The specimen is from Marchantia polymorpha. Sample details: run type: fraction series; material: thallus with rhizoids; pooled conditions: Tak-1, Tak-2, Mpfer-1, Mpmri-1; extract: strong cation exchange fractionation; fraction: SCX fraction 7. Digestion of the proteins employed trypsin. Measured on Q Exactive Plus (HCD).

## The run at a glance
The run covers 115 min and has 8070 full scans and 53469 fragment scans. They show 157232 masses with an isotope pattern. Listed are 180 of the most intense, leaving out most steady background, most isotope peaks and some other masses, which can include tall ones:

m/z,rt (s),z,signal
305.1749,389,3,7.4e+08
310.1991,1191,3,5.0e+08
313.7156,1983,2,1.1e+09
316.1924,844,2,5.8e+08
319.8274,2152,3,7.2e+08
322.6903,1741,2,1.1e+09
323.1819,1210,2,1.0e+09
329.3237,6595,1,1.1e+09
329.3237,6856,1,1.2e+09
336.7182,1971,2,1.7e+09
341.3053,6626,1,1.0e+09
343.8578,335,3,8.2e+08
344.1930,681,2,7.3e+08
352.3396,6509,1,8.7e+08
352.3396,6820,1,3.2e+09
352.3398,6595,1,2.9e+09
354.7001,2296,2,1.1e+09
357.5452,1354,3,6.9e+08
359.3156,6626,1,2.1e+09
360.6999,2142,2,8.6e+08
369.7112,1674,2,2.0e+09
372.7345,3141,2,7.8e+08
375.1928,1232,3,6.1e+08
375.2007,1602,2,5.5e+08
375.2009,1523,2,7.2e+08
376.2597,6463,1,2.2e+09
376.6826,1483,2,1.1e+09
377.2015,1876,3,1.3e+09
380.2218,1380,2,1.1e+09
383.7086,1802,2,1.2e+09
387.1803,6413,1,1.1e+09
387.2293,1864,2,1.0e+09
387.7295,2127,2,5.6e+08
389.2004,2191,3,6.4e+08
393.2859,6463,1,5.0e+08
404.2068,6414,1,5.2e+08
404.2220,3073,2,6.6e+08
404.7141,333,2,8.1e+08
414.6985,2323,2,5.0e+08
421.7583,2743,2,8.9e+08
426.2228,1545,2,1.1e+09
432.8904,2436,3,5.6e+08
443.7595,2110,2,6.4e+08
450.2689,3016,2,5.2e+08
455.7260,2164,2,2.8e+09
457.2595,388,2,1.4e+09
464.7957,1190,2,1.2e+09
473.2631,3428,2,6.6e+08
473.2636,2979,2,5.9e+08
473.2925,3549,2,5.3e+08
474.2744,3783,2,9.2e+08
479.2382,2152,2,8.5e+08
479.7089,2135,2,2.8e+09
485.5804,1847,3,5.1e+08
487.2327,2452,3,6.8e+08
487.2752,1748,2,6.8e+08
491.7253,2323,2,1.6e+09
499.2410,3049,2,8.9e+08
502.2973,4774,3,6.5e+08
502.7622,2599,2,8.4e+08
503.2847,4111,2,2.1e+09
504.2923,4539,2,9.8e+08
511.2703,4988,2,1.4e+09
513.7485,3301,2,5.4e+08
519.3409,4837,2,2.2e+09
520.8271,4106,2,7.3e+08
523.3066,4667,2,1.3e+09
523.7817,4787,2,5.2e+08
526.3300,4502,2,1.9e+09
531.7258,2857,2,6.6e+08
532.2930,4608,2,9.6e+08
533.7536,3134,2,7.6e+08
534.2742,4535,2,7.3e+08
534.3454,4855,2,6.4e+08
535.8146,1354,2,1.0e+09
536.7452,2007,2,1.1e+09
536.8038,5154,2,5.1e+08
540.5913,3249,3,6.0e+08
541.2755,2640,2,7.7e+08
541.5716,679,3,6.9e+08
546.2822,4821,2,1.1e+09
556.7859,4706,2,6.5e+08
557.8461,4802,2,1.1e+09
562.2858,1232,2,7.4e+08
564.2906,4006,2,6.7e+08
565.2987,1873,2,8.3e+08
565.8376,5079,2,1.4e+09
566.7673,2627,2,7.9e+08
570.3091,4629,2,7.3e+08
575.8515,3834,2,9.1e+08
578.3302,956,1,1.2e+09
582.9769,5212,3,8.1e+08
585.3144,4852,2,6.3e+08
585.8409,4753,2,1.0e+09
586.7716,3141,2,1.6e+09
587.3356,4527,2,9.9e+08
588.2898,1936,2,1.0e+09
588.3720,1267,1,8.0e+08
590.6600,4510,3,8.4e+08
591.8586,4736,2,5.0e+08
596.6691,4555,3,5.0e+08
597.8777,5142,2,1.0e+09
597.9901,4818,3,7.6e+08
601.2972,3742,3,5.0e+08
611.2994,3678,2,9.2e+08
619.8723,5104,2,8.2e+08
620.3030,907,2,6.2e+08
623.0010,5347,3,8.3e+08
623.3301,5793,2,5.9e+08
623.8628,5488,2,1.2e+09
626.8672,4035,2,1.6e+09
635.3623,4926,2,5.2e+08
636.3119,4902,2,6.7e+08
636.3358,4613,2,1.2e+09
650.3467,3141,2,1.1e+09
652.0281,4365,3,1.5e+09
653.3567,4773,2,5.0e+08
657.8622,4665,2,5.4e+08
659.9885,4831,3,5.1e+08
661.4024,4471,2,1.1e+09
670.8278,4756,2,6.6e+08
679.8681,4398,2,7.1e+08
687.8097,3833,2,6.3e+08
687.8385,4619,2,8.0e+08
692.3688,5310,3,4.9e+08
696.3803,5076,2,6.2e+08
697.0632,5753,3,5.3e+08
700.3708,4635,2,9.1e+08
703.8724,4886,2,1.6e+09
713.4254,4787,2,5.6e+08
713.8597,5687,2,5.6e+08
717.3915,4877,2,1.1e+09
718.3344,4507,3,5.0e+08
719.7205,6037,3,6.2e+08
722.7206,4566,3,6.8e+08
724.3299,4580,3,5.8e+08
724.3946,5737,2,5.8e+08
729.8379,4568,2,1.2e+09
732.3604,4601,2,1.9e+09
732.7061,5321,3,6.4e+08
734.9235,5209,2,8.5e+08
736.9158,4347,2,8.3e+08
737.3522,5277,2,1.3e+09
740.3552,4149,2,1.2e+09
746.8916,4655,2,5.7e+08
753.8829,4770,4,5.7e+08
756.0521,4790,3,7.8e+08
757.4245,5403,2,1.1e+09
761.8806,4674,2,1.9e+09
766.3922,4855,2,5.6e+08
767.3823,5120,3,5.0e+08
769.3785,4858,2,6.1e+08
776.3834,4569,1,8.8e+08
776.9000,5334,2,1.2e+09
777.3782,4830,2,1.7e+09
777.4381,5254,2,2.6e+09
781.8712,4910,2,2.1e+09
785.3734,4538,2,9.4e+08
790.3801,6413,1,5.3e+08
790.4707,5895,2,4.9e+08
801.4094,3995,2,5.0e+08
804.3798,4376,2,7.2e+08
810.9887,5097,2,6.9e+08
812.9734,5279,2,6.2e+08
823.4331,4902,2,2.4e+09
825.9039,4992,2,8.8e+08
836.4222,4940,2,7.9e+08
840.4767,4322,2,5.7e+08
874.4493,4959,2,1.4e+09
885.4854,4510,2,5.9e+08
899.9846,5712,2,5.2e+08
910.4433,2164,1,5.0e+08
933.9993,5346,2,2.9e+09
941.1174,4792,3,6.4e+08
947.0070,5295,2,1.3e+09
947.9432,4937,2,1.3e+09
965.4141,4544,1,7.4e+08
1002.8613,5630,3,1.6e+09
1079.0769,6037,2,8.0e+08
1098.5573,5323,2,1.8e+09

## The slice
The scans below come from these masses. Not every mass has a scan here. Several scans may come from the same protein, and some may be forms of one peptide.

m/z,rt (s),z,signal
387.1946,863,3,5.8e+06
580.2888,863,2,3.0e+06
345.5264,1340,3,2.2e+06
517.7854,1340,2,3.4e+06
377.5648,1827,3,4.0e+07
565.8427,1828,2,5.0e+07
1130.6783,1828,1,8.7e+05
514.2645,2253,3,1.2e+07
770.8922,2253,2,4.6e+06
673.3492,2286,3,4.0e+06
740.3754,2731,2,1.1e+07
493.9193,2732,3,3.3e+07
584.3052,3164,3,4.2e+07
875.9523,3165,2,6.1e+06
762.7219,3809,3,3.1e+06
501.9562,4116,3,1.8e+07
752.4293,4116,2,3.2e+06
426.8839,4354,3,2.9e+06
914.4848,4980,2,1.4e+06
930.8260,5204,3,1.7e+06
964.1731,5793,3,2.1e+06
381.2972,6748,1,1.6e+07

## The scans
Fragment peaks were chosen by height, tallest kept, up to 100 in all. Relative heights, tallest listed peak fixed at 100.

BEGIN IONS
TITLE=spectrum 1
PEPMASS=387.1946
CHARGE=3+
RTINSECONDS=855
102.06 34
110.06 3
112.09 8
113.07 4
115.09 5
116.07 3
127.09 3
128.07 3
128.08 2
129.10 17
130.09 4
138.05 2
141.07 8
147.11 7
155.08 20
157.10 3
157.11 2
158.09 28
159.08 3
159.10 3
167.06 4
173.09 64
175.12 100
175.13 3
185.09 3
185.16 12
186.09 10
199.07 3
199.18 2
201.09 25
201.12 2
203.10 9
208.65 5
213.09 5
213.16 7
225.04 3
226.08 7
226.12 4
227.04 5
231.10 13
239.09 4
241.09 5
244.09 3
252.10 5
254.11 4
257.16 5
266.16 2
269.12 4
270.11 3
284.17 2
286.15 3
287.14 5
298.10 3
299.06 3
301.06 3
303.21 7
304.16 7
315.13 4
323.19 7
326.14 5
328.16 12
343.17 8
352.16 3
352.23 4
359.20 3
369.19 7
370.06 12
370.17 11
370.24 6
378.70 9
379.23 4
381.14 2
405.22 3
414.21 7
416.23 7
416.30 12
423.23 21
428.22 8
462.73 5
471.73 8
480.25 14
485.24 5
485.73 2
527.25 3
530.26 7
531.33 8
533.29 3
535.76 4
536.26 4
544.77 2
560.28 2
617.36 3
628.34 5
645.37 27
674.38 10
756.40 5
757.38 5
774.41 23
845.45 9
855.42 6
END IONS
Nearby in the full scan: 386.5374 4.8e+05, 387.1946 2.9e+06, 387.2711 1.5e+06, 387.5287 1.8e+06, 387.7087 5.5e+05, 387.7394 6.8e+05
Leading candidate: AENAENDLKR
Reliability: confident, 99%
Source protein: Uncharacterized protein (AXG93_1478s1080, A0A176VNK7)
Annotation:
immonium E	102.06
immonium R-NH3	112.09
y1-H2O	157.11
y1-NH3	158.09
a2	173.09
y1	175.12
int(NA)	186.09
b2	201.09
y3++	208.65
int(EN-H2O)	226.08
int(EN)	244.09
y4-H2O++	257.16
y4++	266.16
a3	287.14
b3-NH3	298.10
y2	303.21
b3	315.13
y5++	323.19
y6-H2O++	378.70
y3	416.30
y7++	423.23
y8-NH3++	471.73
y8++	480.25
y4	531.33
y9-H2O++	535.76
y9-NH3++	536.26
y9++	544.77
y5-NH3	628.34
y5	645.37
y6-H2O	756.40
y6-NH3	757.38
y6	774.41
y7	845.45

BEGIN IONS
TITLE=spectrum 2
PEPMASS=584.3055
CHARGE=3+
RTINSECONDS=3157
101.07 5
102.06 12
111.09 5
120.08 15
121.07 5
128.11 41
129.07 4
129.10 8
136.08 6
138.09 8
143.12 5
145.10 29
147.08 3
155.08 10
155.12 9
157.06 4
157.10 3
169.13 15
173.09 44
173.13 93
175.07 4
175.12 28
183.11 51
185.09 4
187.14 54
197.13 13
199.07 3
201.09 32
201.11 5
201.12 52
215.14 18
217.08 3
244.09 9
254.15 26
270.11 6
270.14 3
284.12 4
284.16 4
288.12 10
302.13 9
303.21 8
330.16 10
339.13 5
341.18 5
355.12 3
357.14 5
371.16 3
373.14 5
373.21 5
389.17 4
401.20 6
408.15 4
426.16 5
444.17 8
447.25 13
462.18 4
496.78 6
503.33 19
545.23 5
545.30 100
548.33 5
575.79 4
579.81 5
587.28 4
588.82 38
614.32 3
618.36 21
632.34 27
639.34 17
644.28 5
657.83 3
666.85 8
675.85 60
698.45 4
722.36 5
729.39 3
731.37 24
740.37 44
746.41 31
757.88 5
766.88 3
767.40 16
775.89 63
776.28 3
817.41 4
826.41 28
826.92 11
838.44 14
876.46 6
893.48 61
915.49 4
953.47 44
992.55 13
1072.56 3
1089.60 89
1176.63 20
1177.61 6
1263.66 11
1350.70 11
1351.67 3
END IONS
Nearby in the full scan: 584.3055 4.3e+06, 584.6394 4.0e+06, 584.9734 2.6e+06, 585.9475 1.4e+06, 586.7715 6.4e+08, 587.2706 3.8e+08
Leading candidate: VTAESSSPVFQDSLKR
Reliability: confident, 99%
Source protein: ribose-5-phosphate isomerase (AXG93_4332s1150, A0A176W2D7)
Annotation:
immonium Q	101.07
immonium E	102.06
immonium F	120.08
int(TA-CO)	145.10
int(SS-CO)	147.08
int(TA-H2O)	155.08
int(SS-H2O)	157.06
int(SP-CO)	157.10
int(PV-CO)	169.13
int(TA)	173.09
a2	173.13
int(SS)	175.07
y1	175.12
b2-H2O	183.11
int(SP)	185.09
int(PV)	197.13
int(ES-H2O)	199.07
int(AE)	201.09
b2	201.12
int(ES)	217.08
int(QD)	244.09
b3-H2O	254.15
int(AES-H2O)	270.11
int(TAE-H2O)	284.12
int(SPV)	284.16
int(AES)	288.12
int(TAE)	302.13
y2	303.21
a4	373.21
int(TAES)	389.17
b4	401.20
y7++	447.25
y8++	496.78
y4	503.33
y9++	545.30
y10-H2O++	579.81
y10++	588.82
y5	618.36
y11++	632.34
b7-H2O	644.28
y12-H2O++	666.85
y12++	675.85
y6-NH3	729.39
y13-H2O++	731.37
y13++	740.37
y6	746.41
y14-H2O++	766.88
y14++	775.89
y15-H2O++	817.41
y15++	826.41
y7-NH3	876.46
y7	893.48
y8	992.55
y9	1089.60
y10	1176.63
y11	1263.66
y12	1350.70

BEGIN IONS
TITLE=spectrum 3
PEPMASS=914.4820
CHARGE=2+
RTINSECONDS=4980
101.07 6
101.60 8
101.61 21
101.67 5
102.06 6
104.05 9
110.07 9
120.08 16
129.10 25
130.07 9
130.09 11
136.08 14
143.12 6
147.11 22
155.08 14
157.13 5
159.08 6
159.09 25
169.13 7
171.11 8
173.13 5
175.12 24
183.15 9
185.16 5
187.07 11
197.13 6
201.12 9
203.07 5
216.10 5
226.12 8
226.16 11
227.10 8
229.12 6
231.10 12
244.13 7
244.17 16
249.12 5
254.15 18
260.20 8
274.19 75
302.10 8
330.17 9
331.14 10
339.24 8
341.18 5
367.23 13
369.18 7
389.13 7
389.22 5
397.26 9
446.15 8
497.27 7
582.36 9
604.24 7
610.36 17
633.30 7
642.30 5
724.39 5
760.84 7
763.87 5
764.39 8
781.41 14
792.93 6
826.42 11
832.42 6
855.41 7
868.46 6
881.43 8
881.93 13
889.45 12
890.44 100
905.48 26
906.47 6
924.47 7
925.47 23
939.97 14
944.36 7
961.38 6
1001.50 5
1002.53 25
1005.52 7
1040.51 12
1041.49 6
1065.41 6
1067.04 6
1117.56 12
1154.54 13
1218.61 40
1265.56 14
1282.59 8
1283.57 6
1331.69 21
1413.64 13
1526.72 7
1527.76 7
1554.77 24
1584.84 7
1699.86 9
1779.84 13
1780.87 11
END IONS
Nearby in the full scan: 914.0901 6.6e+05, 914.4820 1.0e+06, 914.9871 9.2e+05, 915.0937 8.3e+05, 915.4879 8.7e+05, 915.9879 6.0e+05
Leading candidate: KDGPVITDLGNMVVDVR
Reliability: confident, 99%
Source protein: ribose-5-phosphate isomerase (AXG93_4332s1150, A0A176W2D7)
Annotation:
immonium M	104.05
y1	175.12
b2-H2O	226.12
b2-NH3	227.10
b2	244.13
int(GPV)	254.15
y2	274.19
int(ITD)	330.17
int(GPVI)	367.23
int(DGPV)	369.18
y3	389.22
b5	497.27
a6	582.36
b6	610.36
y15++	792.93
b8	826.42
y7	832.42
y8	889.45
precursor-H2O++	905.48
y9	1002.53
y10	1117.56
y11	1218.61
y12	1331.69
b15	1554.77
y15	1584.84
y16	1699.86

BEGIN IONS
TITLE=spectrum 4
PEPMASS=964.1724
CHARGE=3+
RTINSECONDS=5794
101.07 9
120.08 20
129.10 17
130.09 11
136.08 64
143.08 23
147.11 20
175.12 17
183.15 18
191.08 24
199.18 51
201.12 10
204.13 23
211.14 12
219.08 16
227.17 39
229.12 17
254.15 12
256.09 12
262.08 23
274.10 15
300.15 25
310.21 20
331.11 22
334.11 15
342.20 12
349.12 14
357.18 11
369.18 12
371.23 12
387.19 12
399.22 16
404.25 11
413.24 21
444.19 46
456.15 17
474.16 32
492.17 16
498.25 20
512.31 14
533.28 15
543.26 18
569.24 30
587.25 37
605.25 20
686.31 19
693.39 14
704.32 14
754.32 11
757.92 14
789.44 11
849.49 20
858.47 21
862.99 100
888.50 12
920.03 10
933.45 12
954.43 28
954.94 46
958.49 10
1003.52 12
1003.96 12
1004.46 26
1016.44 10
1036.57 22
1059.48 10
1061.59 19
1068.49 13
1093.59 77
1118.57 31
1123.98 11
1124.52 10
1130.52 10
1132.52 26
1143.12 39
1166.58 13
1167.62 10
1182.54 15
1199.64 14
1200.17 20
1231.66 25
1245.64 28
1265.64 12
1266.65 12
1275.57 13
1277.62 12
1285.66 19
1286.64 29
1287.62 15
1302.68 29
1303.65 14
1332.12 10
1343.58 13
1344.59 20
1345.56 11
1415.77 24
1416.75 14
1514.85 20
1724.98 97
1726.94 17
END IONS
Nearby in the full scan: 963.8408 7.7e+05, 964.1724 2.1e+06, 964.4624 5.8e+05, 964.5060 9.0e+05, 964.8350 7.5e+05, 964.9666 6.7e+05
Leading candidate: SMDGTLVNM[Oxidation]SIPIVLAIDDVQKESIGK picked at isotope +1
Reliability: confident, 99%
Source protein: sulfate adenylyltransferase (AXG93_2767s1070, A0A176VUX1)
Annotation:
immonium Q	101.07
y1-H2O	129.10
y1-NH3	130.09
y1	147.11
a2	191.08
y2	204.13
b2	219.08
int(DGT-H2O)	256.09
int(DGT)	274.10
int(AID)	300.15
int(PIV)	310.21
int(NM[Oxidation]S-H2O)	331.11
b3	334.11
int(NM[Oxidation]S)	349.12
int(GTLV)	371.23
int(DGTL)	387.19
y4	404.25
int(LAID)	413.24
b5-H2O	474.16
b5	492.17
y5	533.28
b6-H2O	587.25
b6	605.25
b7-H2O	686.31
b7	704.32
y14++	757.92
y7	789.44
y16++	862.99
y8	888.50
y9	1003.52
y19++	1036.57
y20-CH4SO++	1061.59
y20++	1093.59
y10	1118.57
y21++	1143.12
y22++	1199.64
y11	1231.66
y12-NH3	1285.66
y12	1302.68
y13	1415.77
y14	1514.85
y16	1724.98

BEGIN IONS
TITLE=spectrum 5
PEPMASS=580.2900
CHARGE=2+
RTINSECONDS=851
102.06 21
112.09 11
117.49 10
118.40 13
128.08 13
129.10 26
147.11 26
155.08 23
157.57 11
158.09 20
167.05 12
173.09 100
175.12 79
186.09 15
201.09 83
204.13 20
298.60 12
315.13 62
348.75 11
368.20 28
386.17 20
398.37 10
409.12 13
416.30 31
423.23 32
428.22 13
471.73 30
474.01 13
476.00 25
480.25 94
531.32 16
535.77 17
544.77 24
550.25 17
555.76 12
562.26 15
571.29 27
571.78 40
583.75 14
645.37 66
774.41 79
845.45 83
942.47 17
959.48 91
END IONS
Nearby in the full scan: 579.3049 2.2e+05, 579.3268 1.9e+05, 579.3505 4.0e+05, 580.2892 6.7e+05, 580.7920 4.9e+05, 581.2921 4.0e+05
The same neutral mass as scan 1, at another charge and at about the same time. The peaks in common include scan 1's y3, y4, y5, y6, y7, y7++, y8++ and y9++.
Leading candidate: AENAENDLKR
Reliability: confident, 99%
Source protein: Uncharacterized protein (AXG93_1478s1080, A0A176VNK7)
Annotation:
immonium E	102.06
immonium R-NH3	112.09
y1-NH3	158.09
a2	173.09
y1	175.12
int(NA)	186.09
b2	201.09
b3	315.13
b4	386.17
y3	416.30
y7++	423.23
y8-NH3++	471.73
y8++	480.25
y4	531.32
y9-H2O++	535.77
y9++	544.77
precursor-H2O++	571.29
precursor-NH3++	571.78
y5	645.37
y6	774.41
y7	845.45
y8-NH3	942.47
y8	959.48

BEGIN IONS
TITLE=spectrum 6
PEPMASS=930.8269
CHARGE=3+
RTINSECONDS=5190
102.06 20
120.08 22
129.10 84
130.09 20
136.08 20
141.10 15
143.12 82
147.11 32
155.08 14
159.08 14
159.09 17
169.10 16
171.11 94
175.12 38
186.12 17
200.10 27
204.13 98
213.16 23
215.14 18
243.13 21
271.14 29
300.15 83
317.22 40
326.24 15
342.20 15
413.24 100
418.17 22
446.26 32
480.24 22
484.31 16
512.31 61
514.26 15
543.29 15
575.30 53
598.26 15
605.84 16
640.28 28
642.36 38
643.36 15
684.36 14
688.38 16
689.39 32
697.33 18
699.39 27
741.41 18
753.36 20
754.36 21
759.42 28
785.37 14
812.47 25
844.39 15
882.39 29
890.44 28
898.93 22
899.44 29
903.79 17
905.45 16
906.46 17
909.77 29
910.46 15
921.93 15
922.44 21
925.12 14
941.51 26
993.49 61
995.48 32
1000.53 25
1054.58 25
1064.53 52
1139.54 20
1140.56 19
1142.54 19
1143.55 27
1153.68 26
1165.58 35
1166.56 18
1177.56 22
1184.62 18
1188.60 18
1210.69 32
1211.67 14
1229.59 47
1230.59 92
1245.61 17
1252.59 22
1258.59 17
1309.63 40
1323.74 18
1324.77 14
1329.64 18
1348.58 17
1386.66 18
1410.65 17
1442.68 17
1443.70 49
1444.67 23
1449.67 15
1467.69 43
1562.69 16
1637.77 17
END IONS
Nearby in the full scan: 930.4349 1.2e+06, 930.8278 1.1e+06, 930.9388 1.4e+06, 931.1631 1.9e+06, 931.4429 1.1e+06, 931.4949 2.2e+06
Leading candidate: AVELVKPGM[Oxidation]IVGLGTGSTASM[Oxidation]AIEELGK
Reliability: confident, 99%
Source protein: ribose-5-phosphate isomerase (AXG93_4332s1150, A0A176W2D7)
Annotation:
immonium E	102.06
y1-H2O	129.10
y1-NH3	130.09
a2	143.12
y1	147.11
int(PG)	155.08
int(GT)	159.08
b2	171.11
y2-H2O	186.12
y2	204.13
int(LV)	213.16
int(EL-CO)	215.14
int(EL)	243.13
b3	300.15
y3	317.22
int(VEL)	342.20
b4	413.24
y4	446.26
a5	484.31
b5	512.31
int(PGM[Oxidation]IV)	514.26
y5	575.30
b12++	605.84
y6	688.38
y14-NH3++	697.33
b15++	741.41
y7	759.42
y8	906.46
b9	941.51
y9	993.49
y10-CH4SO	1000.53
b10	1054.58
y10	1064.53
b11	1153.68
y11	1165.58
y12-CH4SO	1188.60
b12	1210.69
y12	1252.59
y13	1309.63
y15-H2O	1449.67
y15	1467.69

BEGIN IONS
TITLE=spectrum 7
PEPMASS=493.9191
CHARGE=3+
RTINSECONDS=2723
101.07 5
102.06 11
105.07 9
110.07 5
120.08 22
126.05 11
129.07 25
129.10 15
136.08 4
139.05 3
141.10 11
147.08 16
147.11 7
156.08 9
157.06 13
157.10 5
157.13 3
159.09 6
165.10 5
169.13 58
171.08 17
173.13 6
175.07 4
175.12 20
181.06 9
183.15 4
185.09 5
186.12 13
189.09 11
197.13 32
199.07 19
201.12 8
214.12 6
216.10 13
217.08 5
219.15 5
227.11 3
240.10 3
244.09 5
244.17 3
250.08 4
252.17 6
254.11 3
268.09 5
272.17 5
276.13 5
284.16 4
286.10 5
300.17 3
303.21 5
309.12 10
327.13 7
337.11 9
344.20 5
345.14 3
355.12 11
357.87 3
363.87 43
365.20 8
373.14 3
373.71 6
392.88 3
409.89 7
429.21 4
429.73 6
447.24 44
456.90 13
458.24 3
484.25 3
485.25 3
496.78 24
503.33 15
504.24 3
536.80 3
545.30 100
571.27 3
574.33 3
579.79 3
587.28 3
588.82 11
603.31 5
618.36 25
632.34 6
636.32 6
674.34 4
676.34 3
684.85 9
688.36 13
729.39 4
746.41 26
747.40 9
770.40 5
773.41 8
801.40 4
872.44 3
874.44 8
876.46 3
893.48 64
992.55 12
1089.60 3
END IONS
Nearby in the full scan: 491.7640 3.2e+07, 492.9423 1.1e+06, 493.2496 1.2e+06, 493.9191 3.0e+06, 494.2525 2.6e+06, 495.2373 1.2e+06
Relative to scan 2, the neutral mass is about 271.16 Da lighter. Shared peaks include that scan's y7, y7++, y8, y8++, y9, y9++, y10++ and y11++.
Leading candidate: ESSSPVFQDSLKR
Reliability: confident, 99%
Source protein: ribose-5-phosphate isomerase (AXG93_4332s1150, A0A176W2D7)
Annotation:
immonium Q	101.07
a1	102.06
immonium F	120.08
int(SS-CO)	147.08
int(SS-H2O)	157.06
int(SP-CO)	157.10
int(PV-CO)	169.13
int(SL-CO)	173.13
int(SS)	175.07
y1	175.12
int(SP)	185.09
a2	189.09
int(PV)	197.13
b2-H2O	199.07
int(SL)	201.12
int(QD-CO)	216.10
b2	217.08
int(QD)	244.09
y4++	252.17
int(FQ)	276.13
int(SPV)	284.16
b3-H2O	286.10
y2	303.21
int(PVF)	344.20
y6-NH3++	365.20
b4-H2O	373.14
y6++	373.71
y10+++	392.88
y7++	447.24
y8++	496.78
y4	503.33
y9-NH3++	536.80
y9++	545.30
int(PVFQD)	587.28
y10++	588.82
y5	618.36
y11++	632.34
y6-NH3	729.39
y6	746.41
y7-NH3	876.46
y7	893.48
y8	992.55
y9	1089.60

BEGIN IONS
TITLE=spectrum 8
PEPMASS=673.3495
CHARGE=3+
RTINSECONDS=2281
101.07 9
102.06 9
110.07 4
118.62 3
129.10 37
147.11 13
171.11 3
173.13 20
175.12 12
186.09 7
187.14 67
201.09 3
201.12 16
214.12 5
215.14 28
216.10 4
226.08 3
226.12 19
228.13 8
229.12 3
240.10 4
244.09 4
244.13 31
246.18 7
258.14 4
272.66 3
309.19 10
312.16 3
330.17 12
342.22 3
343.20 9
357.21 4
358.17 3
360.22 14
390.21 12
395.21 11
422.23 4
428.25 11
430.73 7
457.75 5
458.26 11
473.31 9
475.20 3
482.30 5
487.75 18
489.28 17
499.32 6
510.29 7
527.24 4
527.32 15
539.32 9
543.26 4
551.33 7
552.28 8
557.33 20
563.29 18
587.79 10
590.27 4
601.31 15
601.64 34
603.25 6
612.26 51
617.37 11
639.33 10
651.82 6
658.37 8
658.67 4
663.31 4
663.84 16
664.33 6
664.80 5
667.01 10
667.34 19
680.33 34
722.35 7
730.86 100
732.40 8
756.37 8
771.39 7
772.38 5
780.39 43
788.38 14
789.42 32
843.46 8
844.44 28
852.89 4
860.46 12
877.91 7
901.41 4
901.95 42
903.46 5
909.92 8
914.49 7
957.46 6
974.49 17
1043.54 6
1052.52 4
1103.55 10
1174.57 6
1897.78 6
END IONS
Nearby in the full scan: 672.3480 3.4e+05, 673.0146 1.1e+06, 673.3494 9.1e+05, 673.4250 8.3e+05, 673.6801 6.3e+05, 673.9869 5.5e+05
Leading candidate: TLDKVTGQAENAGDKVQSR picked at isotope +1
Reliability: confident, 99%
Source protein: Uncharacterized protein (AXG93_1478s1080, A0A176VNK7)
Annotation:
immonium Q	101.07
immonium E	102.06
int(VT-CO)	173.13
y1	175.12
int(GQ)	186.09
a2	187.14
int(AE)	201.09
int(VT)	201.12
b2	215.14
int(QS)	216.10
int(EN-H2O)	226.08
int(VQ)	228.13
int(LD)	229.12
int(EN)	244.09
int(DK)	244.13
int(VTG)	258.14
y5++	309.19
b3-H2O	312.16
b3	330.17
int(DKV)	343.20
int(LDK)	357.21
y3	390.21
y7++	395.21
b8++	422.23
y8++	430.73
b9++	457.75
b4	458.26
y9++	487.75
y4	489.28
b5-H2O	539.32
y10++	552.28
b5	557.33
y16+++	563.29
y11++	587.79
y17+++	601.64
y5	617.37
y18+++	639.33
y12++	651.82
b6	658.37
precursor-H2O+++	667.01
precursor-NH3+++	667.34
y13++	680.33
y14-NH3++	722.35
y14++	730.86
y6	732.40
b15-NH3++	756.37
y15-H2O++	771.39
y15++	780.39
y7	789.42
b8	843.46
y16++	844.44
y8	860.46
y17++	901.95
b9	914.49
y9-NH3	957.46
y9	974.49
b10	1043.54
y10	1103.55
y11	1174.57

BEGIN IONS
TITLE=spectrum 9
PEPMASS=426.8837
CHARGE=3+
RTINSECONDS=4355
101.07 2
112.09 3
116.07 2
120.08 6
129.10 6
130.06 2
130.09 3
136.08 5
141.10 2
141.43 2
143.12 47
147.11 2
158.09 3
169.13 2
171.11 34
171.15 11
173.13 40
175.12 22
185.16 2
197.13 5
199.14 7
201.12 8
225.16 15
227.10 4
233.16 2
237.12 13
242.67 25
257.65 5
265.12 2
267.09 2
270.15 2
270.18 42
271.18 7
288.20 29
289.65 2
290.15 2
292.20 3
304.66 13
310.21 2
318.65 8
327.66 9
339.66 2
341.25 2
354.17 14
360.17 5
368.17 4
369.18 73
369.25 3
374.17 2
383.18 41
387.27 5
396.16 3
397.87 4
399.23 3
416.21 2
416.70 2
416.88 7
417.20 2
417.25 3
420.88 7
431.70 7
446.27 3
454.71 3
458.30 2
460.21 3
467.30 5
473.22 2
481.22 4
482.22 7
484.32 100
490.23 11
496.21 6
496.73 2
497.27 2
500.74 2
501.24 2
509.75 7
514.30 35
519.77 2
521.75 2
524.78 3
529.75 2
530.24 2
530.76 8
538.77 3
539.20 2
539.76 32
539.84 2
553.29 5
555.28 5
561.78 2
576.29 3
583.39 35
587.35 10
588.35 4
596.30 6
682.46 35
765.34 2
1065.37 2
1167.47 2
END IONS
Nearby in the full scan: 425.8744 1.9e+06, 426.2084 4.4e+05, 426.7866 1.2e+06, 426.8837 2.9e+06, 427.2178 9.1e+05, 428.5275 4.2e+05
Leading candidate: SLVALGGEPEIR plus a calcium ion in place of two protons (+37.947 Da), site not determined
Reliability: probable, 90%
Source protein: ribose-5-phosphate isomerase (AXG93_4332s1150, A0A176W2D7)
Annotation:
immonium R-NH3	112.09
y1-NH3	158.09
a2	173.13
y1	175.12
b2	201.12
y4++	257.65
y2-NH3	271.18
y2	288.20
y11+++	397.87
y3-H2O	399.23
precursor-H2O+++	420.88
y8++	454.71
y9-H2O++	481.22
y9++	490.23
y4-NH3	497.27
y4	514.30
y10-H2O++	530.76
y10++	539.76
y11++	596.30
b8	765.34

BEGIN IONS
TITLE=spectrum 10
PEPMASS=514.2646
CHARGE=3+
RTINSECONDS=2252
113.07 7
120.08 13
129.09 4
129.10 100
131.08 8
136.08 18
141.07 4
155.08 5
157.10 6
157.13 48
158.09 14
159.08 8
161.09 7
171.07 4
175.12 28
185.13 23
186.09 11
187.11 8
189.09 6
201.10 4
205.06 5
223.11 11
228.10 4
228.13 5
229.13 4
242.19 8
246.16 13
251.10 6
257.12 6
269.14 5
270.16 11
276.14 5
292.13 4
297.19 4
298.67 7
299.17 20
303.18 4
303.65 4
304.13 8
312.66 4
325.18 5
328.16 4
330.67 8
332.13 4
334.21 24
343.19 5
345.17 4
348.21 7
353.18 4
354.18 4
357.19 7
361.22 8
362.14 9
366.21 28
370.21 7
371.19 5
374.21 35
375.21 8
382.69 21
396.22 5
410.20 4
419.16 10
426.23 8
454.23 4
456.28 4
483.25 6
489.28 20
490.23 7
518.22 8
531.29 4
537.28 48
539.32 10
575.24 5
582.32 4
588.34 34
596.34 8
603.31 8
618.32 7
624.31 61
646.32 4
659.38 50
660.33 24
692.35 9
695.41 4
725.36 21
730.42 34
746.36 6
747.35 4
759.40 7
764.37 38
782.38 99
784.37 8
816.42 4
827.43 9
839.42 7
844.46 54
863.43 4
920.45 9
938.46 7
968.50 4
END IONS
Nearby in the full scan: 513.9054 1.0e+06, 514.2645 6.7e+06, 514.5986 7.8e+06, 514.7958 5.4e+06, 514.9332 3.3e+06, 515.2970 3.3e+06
Leading candidate: LKDVM[Oxidation]GVGTSYQAR
Reliability: confident, 99%
Source protein: ribose-5-phosphate isomerase (AXG93_4332s1150, A0A176W2D7)
Annotation:
immonium Y	136.08
y1-NH3	158.09
y1	175.12
y2-NH3	229.13
b2	242.19
y2	246.16
y4++	269.14
y5-H2O++	303.65
int(VM[Oxidation]G)	304.13
y5++	312.66
b6++	330.67
int(KDV)	343.19
y6-H2O++	354.18
y3-NH3	357.19
int(DVM[Oxidation])	362.14
y3	374.21
y7-H2O++	382.69
int(DVM[Oxidation]G)	419.16
b4	456.28
int(KDVM[Oxidation])	490.23
y4	537.28
b5-CH4SO	539.32
b6-CH4SO	596.34
b5	603.31
y5	624.31
b7-CH4SO	695.41
y6	725.36
b7	759.40
y7-H2O	764.37
y7	782.38
b8	816.42
y8-H2O	863.43
y9-H2O	920.45
y9	938.46
Likely interfering peptide: ALNAAVQSVR, charge 2, m/z 514.80; its peaks: b2 185.13, b3 299.17, y3 361.22, b4 370.21, y4 489.28, y5 588.34, y6 659.38, y7 730.42, y8 844.46

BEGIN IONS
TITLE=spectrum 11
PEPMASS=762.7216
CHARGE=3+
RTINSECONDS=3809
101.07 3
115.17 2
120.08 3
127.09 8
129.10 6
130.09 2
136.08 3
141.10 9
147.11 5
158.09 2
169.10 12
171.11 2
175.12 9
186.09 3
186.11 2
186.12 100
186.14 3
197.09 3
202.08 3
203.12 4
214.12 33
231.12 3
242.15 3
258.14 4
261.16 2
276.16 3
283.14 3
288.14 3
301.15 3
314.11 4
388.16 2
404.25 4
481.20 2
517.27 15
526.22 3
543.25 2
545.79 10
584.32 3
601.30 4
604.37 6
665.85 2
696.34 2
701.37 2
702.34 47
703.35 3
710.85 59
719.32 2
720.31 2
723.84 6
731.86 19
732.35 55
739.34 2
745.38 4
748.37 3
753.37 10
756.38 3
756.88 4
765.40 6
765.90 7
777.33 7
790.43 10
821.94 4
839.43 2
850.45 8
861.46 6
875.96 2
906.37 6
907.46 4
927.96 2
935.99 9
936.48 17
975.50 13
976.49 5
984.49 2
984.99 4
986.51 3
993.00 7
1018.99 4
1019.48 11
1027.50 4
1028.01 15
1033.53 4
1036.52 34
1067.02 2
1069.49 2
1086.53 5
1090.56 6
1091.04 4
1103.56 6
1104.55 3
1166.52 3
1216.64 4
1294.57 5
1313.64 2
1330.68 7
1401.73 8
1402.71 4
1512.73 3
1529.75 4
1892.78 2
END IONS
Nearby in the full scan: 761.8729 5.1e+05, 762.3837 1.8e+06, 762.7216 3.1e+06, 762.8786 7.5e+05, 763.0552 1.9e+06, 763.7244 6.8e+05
Leading candidate: NVSNGNGIQANLQNAGESLKEK picked at isotope +1
Reliability: confident, 99%
Source protein: Uncharacterized protein (AXG93_1478s1080, A0A176VNK7)
Annotation:
immonium Q	101.07
y1-H2O	129.10
y1-NH3	130.09
y1	147.11
int(AN-CO)	158.09
int(GI)	171.11
int(AN)	186.09
a2	186.12
b2-NH3	197.09
int(SN)	202.08
b2	214.12
int(IQ)	242.15
y2-H2O	258.14
y2	276.16
b3-H2O	283.14
b3	301.15
y3	404.25
y5	604.37
y12++	665.85
y13++	701.37
b8-NH3	739.34
precursor-H2O+++	756.38
y14-NH3++	756.88
y14++	765.40
y14++ M+1	765.90
y7	790.43
y15++	821.94
y16++	850.45
y8	861.46
y17++	907.46
y18++	935.99
y18++ M+1	936.48
y9	975.50
y19-NH3++	984.49
y19-NH3++ M+1	984.99
y19++	993.00
y20-NH3++	1028.01
y20++	1036.52
b11	1069.49
y10-NH3	1086.53
y10	1103.56
y11	1216.64
y12	1330.68
y13	1401.73

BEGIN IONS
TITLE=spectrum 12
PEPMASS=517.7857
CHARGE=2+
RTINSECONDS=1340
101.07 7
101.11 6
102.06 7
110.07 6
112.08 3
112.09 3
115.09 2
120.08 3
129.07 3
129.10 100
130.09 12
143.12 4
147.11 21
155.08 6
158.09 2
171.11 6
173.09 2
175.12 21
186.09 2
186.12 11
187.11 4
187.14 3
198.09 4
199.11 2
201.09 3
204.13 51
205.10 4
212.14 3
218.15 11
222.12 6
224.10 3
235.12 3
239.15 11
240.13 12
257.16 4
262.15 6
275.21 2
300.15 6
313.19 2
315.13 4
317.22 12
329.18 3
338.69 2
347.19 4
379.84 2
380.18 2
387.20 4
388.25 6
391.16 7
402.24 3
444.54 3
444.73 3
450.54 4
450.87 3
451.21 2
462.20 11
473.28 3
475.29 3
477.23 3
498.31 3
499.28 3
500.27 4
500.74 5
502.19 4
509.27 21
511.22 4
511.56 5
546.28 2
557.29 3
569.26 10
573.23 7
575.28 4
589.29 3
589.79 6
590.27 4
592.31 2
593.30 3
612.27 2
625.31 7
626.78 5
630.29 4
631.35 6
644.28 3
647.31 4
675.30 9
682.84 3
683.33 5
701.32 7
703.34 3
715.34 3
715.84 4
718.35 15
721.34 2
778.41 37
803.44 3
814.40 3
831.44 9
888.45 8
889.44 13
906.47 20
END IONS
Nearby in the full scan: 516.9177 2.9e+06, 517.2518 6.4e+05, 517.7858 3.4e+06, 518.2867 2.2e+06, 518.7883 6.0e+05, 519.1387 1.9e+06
Leading candidate: KQFDQAIGK
Reliability: confident, 99%
Source protein: Uncharacterized protein (AXG93_1478s1080, A0A176VNK7)
Annotation:
immonium Q	101.07
a1	101.11
immonium F	120.08
y1-H2O	129.10
y1-NH3	130.09
int(IG-CO)	143.12
y1	147.11
int(IG)	171.11
y2-H2O	186.12
y2-NH3	187.11
y2	204.13
b2-H2O	239.15
b2-NH3	240.13
b2	257.16
int(QAI)	313.19
int(DQA)	315.13
y3	317.22
b3-NH3	387.20
y4	388.25
int(QFD)	391.16
b8++	444.73
int(FDQA)	462.20
y5-NH3	499.28
precursor-NH3++	509.27
b5-NH3	630.29
y6	631.35
b5	647.31
b6-NH3	701.32
b6	718.35
y7	778.41
a7	803.44
b7-NH3	814.40
b7	831.44
b8	888.45
y8-NH3	889.44
y8	906.47

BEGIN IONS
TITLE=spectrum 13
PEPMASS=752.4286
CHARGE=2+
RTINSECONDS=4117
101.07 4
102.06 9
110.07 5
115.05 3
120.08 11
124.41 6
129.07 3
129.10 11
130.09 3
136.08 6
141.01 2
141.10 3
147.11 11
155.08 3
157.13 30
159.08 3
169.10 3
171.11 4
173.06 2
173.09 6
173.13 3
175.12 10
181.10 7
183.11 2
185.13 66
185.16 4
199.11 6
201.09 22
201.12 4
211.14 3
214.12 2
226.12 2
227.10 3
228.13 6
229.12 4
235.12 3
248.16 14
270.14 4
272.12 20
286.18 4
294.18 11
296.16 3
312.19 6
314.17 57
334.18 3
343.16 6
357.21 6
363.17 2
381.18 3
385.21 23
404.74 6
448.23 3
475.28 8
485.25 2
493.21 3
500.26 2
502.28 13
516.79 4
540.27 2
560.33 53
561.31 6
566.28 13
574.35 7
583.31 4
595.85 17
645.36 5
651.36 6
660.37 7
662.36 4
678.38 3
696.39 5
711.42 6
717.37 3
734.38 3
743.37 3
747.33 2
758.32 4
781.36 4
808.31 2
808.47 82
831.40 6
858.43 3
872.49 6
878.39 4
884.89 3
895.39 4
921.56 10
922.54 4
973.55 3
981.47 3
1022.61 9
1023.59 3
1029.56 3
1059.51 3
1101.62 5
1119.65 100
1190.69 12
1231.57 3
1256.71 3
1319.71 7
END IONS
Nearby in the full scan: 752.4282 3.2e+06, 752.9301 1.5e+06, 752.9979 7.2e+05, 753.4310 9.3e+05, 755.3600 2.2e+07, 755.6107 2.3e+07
Leading candidate: LAEAPTLPHVNITK
Reliability: confident, 99%
Source protein: sulfate adenylyltransferase (AXG93_2767s1070, A0A176VUX1)
Annotation:
immonium E	102.06
immonium H	110.07
y1-H2O	129.10
y1-NH3	130.09
int(AP-CO)	141.10
y1	147.11
a2	157.13
int(AP)	169.10
int(PT-CO)	171.11
int(AE-CO)	173.09
int(PT-H2O)	181.10
b2	185.13
int(PT)	199.11
int(AE)	201.09
int(LP)	211.14
int(VN)	214.12
int(NI)	228.13
int(PH)	235.12
y2	248.16
int(APT)	270.14
int(AEA)	272.12
a3	286.18
int(PTL-H2O)	294.18
b3-H2O	296.16
int(PTL)	312.19
b3	314.17
a4	357.21
b4	385.21
y7++	404.74
int(PHVN)	448.23
y4	475.28
y10++	560.33
int(PHVNI)	561.31
y5	574.35
b6	583.31
y11++	595.85
y12-H2O++	651.36
y12++	660.37
int(PHVNIT)	662.36
b7-H2O	678.38
b7	696.39
y6	711.42
y7	808.47
y8	921.56
y9	1022.61
b10	1029.56
y10-H2O	1101.62
y10	1119.65
y11	1190.69
b12	1256.71
y12	1319.71

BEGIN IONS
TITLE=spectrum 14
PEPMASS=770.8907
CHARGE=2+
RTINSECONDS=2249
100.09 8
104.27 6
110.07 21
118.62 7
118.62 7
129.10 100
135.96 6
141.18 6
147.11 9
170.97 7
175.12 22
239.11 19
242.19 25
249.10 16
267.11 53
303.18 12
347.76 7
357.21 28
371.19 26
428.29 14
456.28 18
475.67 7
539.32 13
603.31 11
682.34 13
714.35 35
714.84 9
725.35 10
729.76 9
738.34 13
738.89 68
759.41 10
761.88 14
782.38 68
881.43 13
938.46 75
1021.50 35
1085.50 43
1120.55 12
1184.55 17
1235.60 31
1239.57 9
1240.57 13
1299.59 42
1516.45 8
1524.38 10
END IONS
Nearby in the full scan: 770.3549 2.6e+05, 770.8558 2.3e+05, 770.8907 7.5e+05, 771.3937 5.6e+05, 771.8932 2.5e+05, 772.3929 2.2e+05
Same neutral mass as scan 10, in a different charge state and at about the same time. The peaks in common include that scan's b2, b4, b5, b7, y1, y6, y7 and y9.
Leading candidate: LKDVM[Oxidation]GVGTSYQAR
Reliability: confident, 99%
Source protein: ribose-5-phosphate isomerase (AXG93_4332s1150, A0A176W2D7)
Annotation:
y1	175.12
b2	242.19
b3	357.21
a4	428.29
b4	456.28
b5-CH4SO	539.32
b5	603.31
y13-CH4SO++	682.34
y13++	714.35
y6	725.35
precursor-CH4SO++	738.89
b7	759.41
precursor-H2O++	761.88
y7	782.38
y8	881.43
y9	938.46
y10-CH4SO	1021.50
y10	1085.50
y12-CH4SO	1235.60
y12	1299.59

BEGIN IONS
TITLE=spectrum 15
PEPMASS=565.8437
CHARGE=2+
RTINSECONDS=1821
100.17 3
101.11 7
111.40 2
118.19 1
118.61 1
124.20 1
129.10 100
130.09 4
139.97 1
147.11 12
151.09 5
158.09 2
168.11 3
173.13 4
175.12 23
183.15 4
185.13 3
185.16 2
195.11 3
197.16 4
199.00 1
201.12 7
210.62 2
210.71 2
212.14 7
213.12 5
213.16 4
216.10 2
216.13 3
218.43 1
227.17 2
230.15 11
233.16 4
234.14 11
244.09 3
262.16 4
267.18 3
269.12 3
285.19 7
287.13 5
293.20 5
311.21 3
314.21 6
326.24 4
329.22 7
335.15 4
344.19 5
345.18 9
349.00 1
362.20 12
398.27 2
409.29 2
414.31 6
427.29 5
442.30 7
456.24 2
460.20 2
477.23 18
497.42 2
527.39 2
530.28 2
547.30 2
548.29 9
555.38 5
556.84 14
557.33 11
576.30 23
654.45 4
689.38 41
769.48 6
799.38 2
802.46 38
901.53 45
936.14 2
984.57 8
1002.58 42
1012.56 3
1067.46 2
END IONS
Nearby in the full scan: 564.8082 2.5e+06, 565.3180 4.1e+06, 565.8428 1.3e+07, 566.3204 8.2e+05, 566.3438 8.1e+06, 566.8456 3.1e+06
Leading candidate: KTVILVDQSK
Reliability: confident, 99%
Source protein: ribose-5-phosphate isomerase (AXG93_4332s1150, A0A176W2D7)
Annotation:
a1	101.11
y1-H2O	129.10
y1-NH3	130.09
y1	147.11
int(TV-CO)	173.13
int(VI-CO)	185.16
int(TV)	201.12
b2-H2O	212.14
b2-NH3	213.12
int(VI)	213.16
int(QS)	216.10
y2-H2O	216.13
int(IL)	227.17
b2	230.15
y2	234.14
int(DQ)	244.09
b3-H2O	311.21
int(TVI)	314.21
int(VIL)	326.24
b3	329.22
y3-H2O	344.19
y3-NH3	345.18
y3	362.20
a4	414.31
int(TVIL)	427.29
b4	442.30
int(LVDQ)	456.24
y4-NH3	460.20
y4	477.23
a5	527.39
b5	555.38
precursor-H2O++	556.84
precursor-NH3++	557.33
y5	576.30
b6	654.45
y6	689.38
b7	769.48
y7	802.46
y8	901.53
b9	984.57
y9	1002.58

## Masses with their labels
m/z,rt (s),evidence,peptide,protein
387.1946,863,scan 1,AENAENDLKR,Uncharacterized protein (A0A176VNK7)
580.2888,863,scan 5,AENAENDLKR,Uncharacterized protein (A0A176VNK7)
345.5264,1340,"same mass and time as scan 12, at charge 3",KQFDQAIGK,Uncharacterized protein (A0A176VNK7)
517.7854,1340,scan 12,KQFDQAIGK,Uncharacterized protein (A0A176VNK7)
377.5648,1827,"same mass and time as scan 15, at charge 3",KTVILVDQSK,ribose-5-phosphate isomerase (A0A176W2D7)
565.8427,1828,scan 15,KTVILVDQSK,ribose-5-phosphate isomerase (A0A176W2D7)
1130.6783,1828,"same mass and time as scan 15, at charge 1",KTVILVDQSK,ribose-5-phosphate isomerase (A0A176W2D7)
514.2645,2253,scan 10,LKDVM[Oxidation]GVGTSYQAR,ribose-5-phosphate isomerase (A0A176W2D7)
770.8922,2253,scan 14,LKDVM[Oxidation]GVGTSYQAR,ribose-5-phosphate isomerase (A0A176W2D7)
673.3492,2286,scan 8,TLDKVTGQAENAGDKVQSR picked at isotope +1,Uncharacterized protein (A0A176VNK7)
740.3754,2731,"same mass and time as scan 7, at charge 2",ESSSPVFQDSLKR,ribose-5-phosphate isomerase (A0A176W2D7)
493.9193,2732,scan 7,ESSSPVFQDSLKR,ribose-5-phosphate isomerase (A0A176W2D7)
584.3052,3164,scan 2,VTAESSSPVFQDSLKR,ribose-5-phosphate isomerase (A0A176W2D7)
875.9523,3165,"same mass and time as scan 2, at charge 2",VTAESSSPVFQDSLKR,ribose-5-phosphate isomerase (A0A176W2D7)
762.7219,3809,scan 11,NVSNGNGIQANLQNAGESLKEK picked at isotope +1,Uncharacterized protein (A0A176VNK7)
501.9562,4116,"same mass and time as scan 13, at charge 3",LAEAPTLPHVNITK,sulfate adenylyltransferase (A0A176VUX1)
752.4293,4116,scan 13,LAEAPTLPHVNITK,sulfate adenylyltransferase (A0A176VUX1)
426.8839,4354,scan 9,SLVALGGEPEIR with a calcium ion in place of two protons (+37.947 Da) (unlocalised),ribose-5-phosphate isomerase (A0A176W2D7)
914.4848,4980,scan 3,KDGPVITDLGNMVVDVR,ribose-5-phosphate isomerase (A0A176W2D7)
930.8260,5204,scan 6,AVELVKPGM[Oxidation]IVGLGTGSTASM[Oxidation]AIEELGK,ribose-5-phosphate isomerase (A0A176W2D7)
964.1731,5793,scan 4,SMDGTLVNM[Oxidation]SIPIVLAIDDVQKESIGK picked at isotope +1,sulfate adenylyltransferase (A0A176VUX1)
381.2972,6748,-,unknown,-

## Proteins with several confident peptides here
- Scans 1, 5, 8, 11 and 12: 4 peptides of Uncharacterized protein (AXG93_1478s1080, A0A176VNK7). These scans cover residues 105-136, 176-194 and 222-230 of its 241 residues.
- Scans 2, 3, 6, 7, 9, 10, 14 and 15: 7 peptides of ribose-5-phosphate isomerase (AXG93_4332s1150, A0A176W2D7). These scans cover residues 91-106, 112-139, 146-159, 214-223, 249-260 and 265-281 of its 352 residues.
- Scans 4 and 13: 2 peptides of sulfate adenylyltransferase (AXG93_2767s1070, A0A176VUX1). These scans cover residues 108-121 and 158-184 of its 512 residues.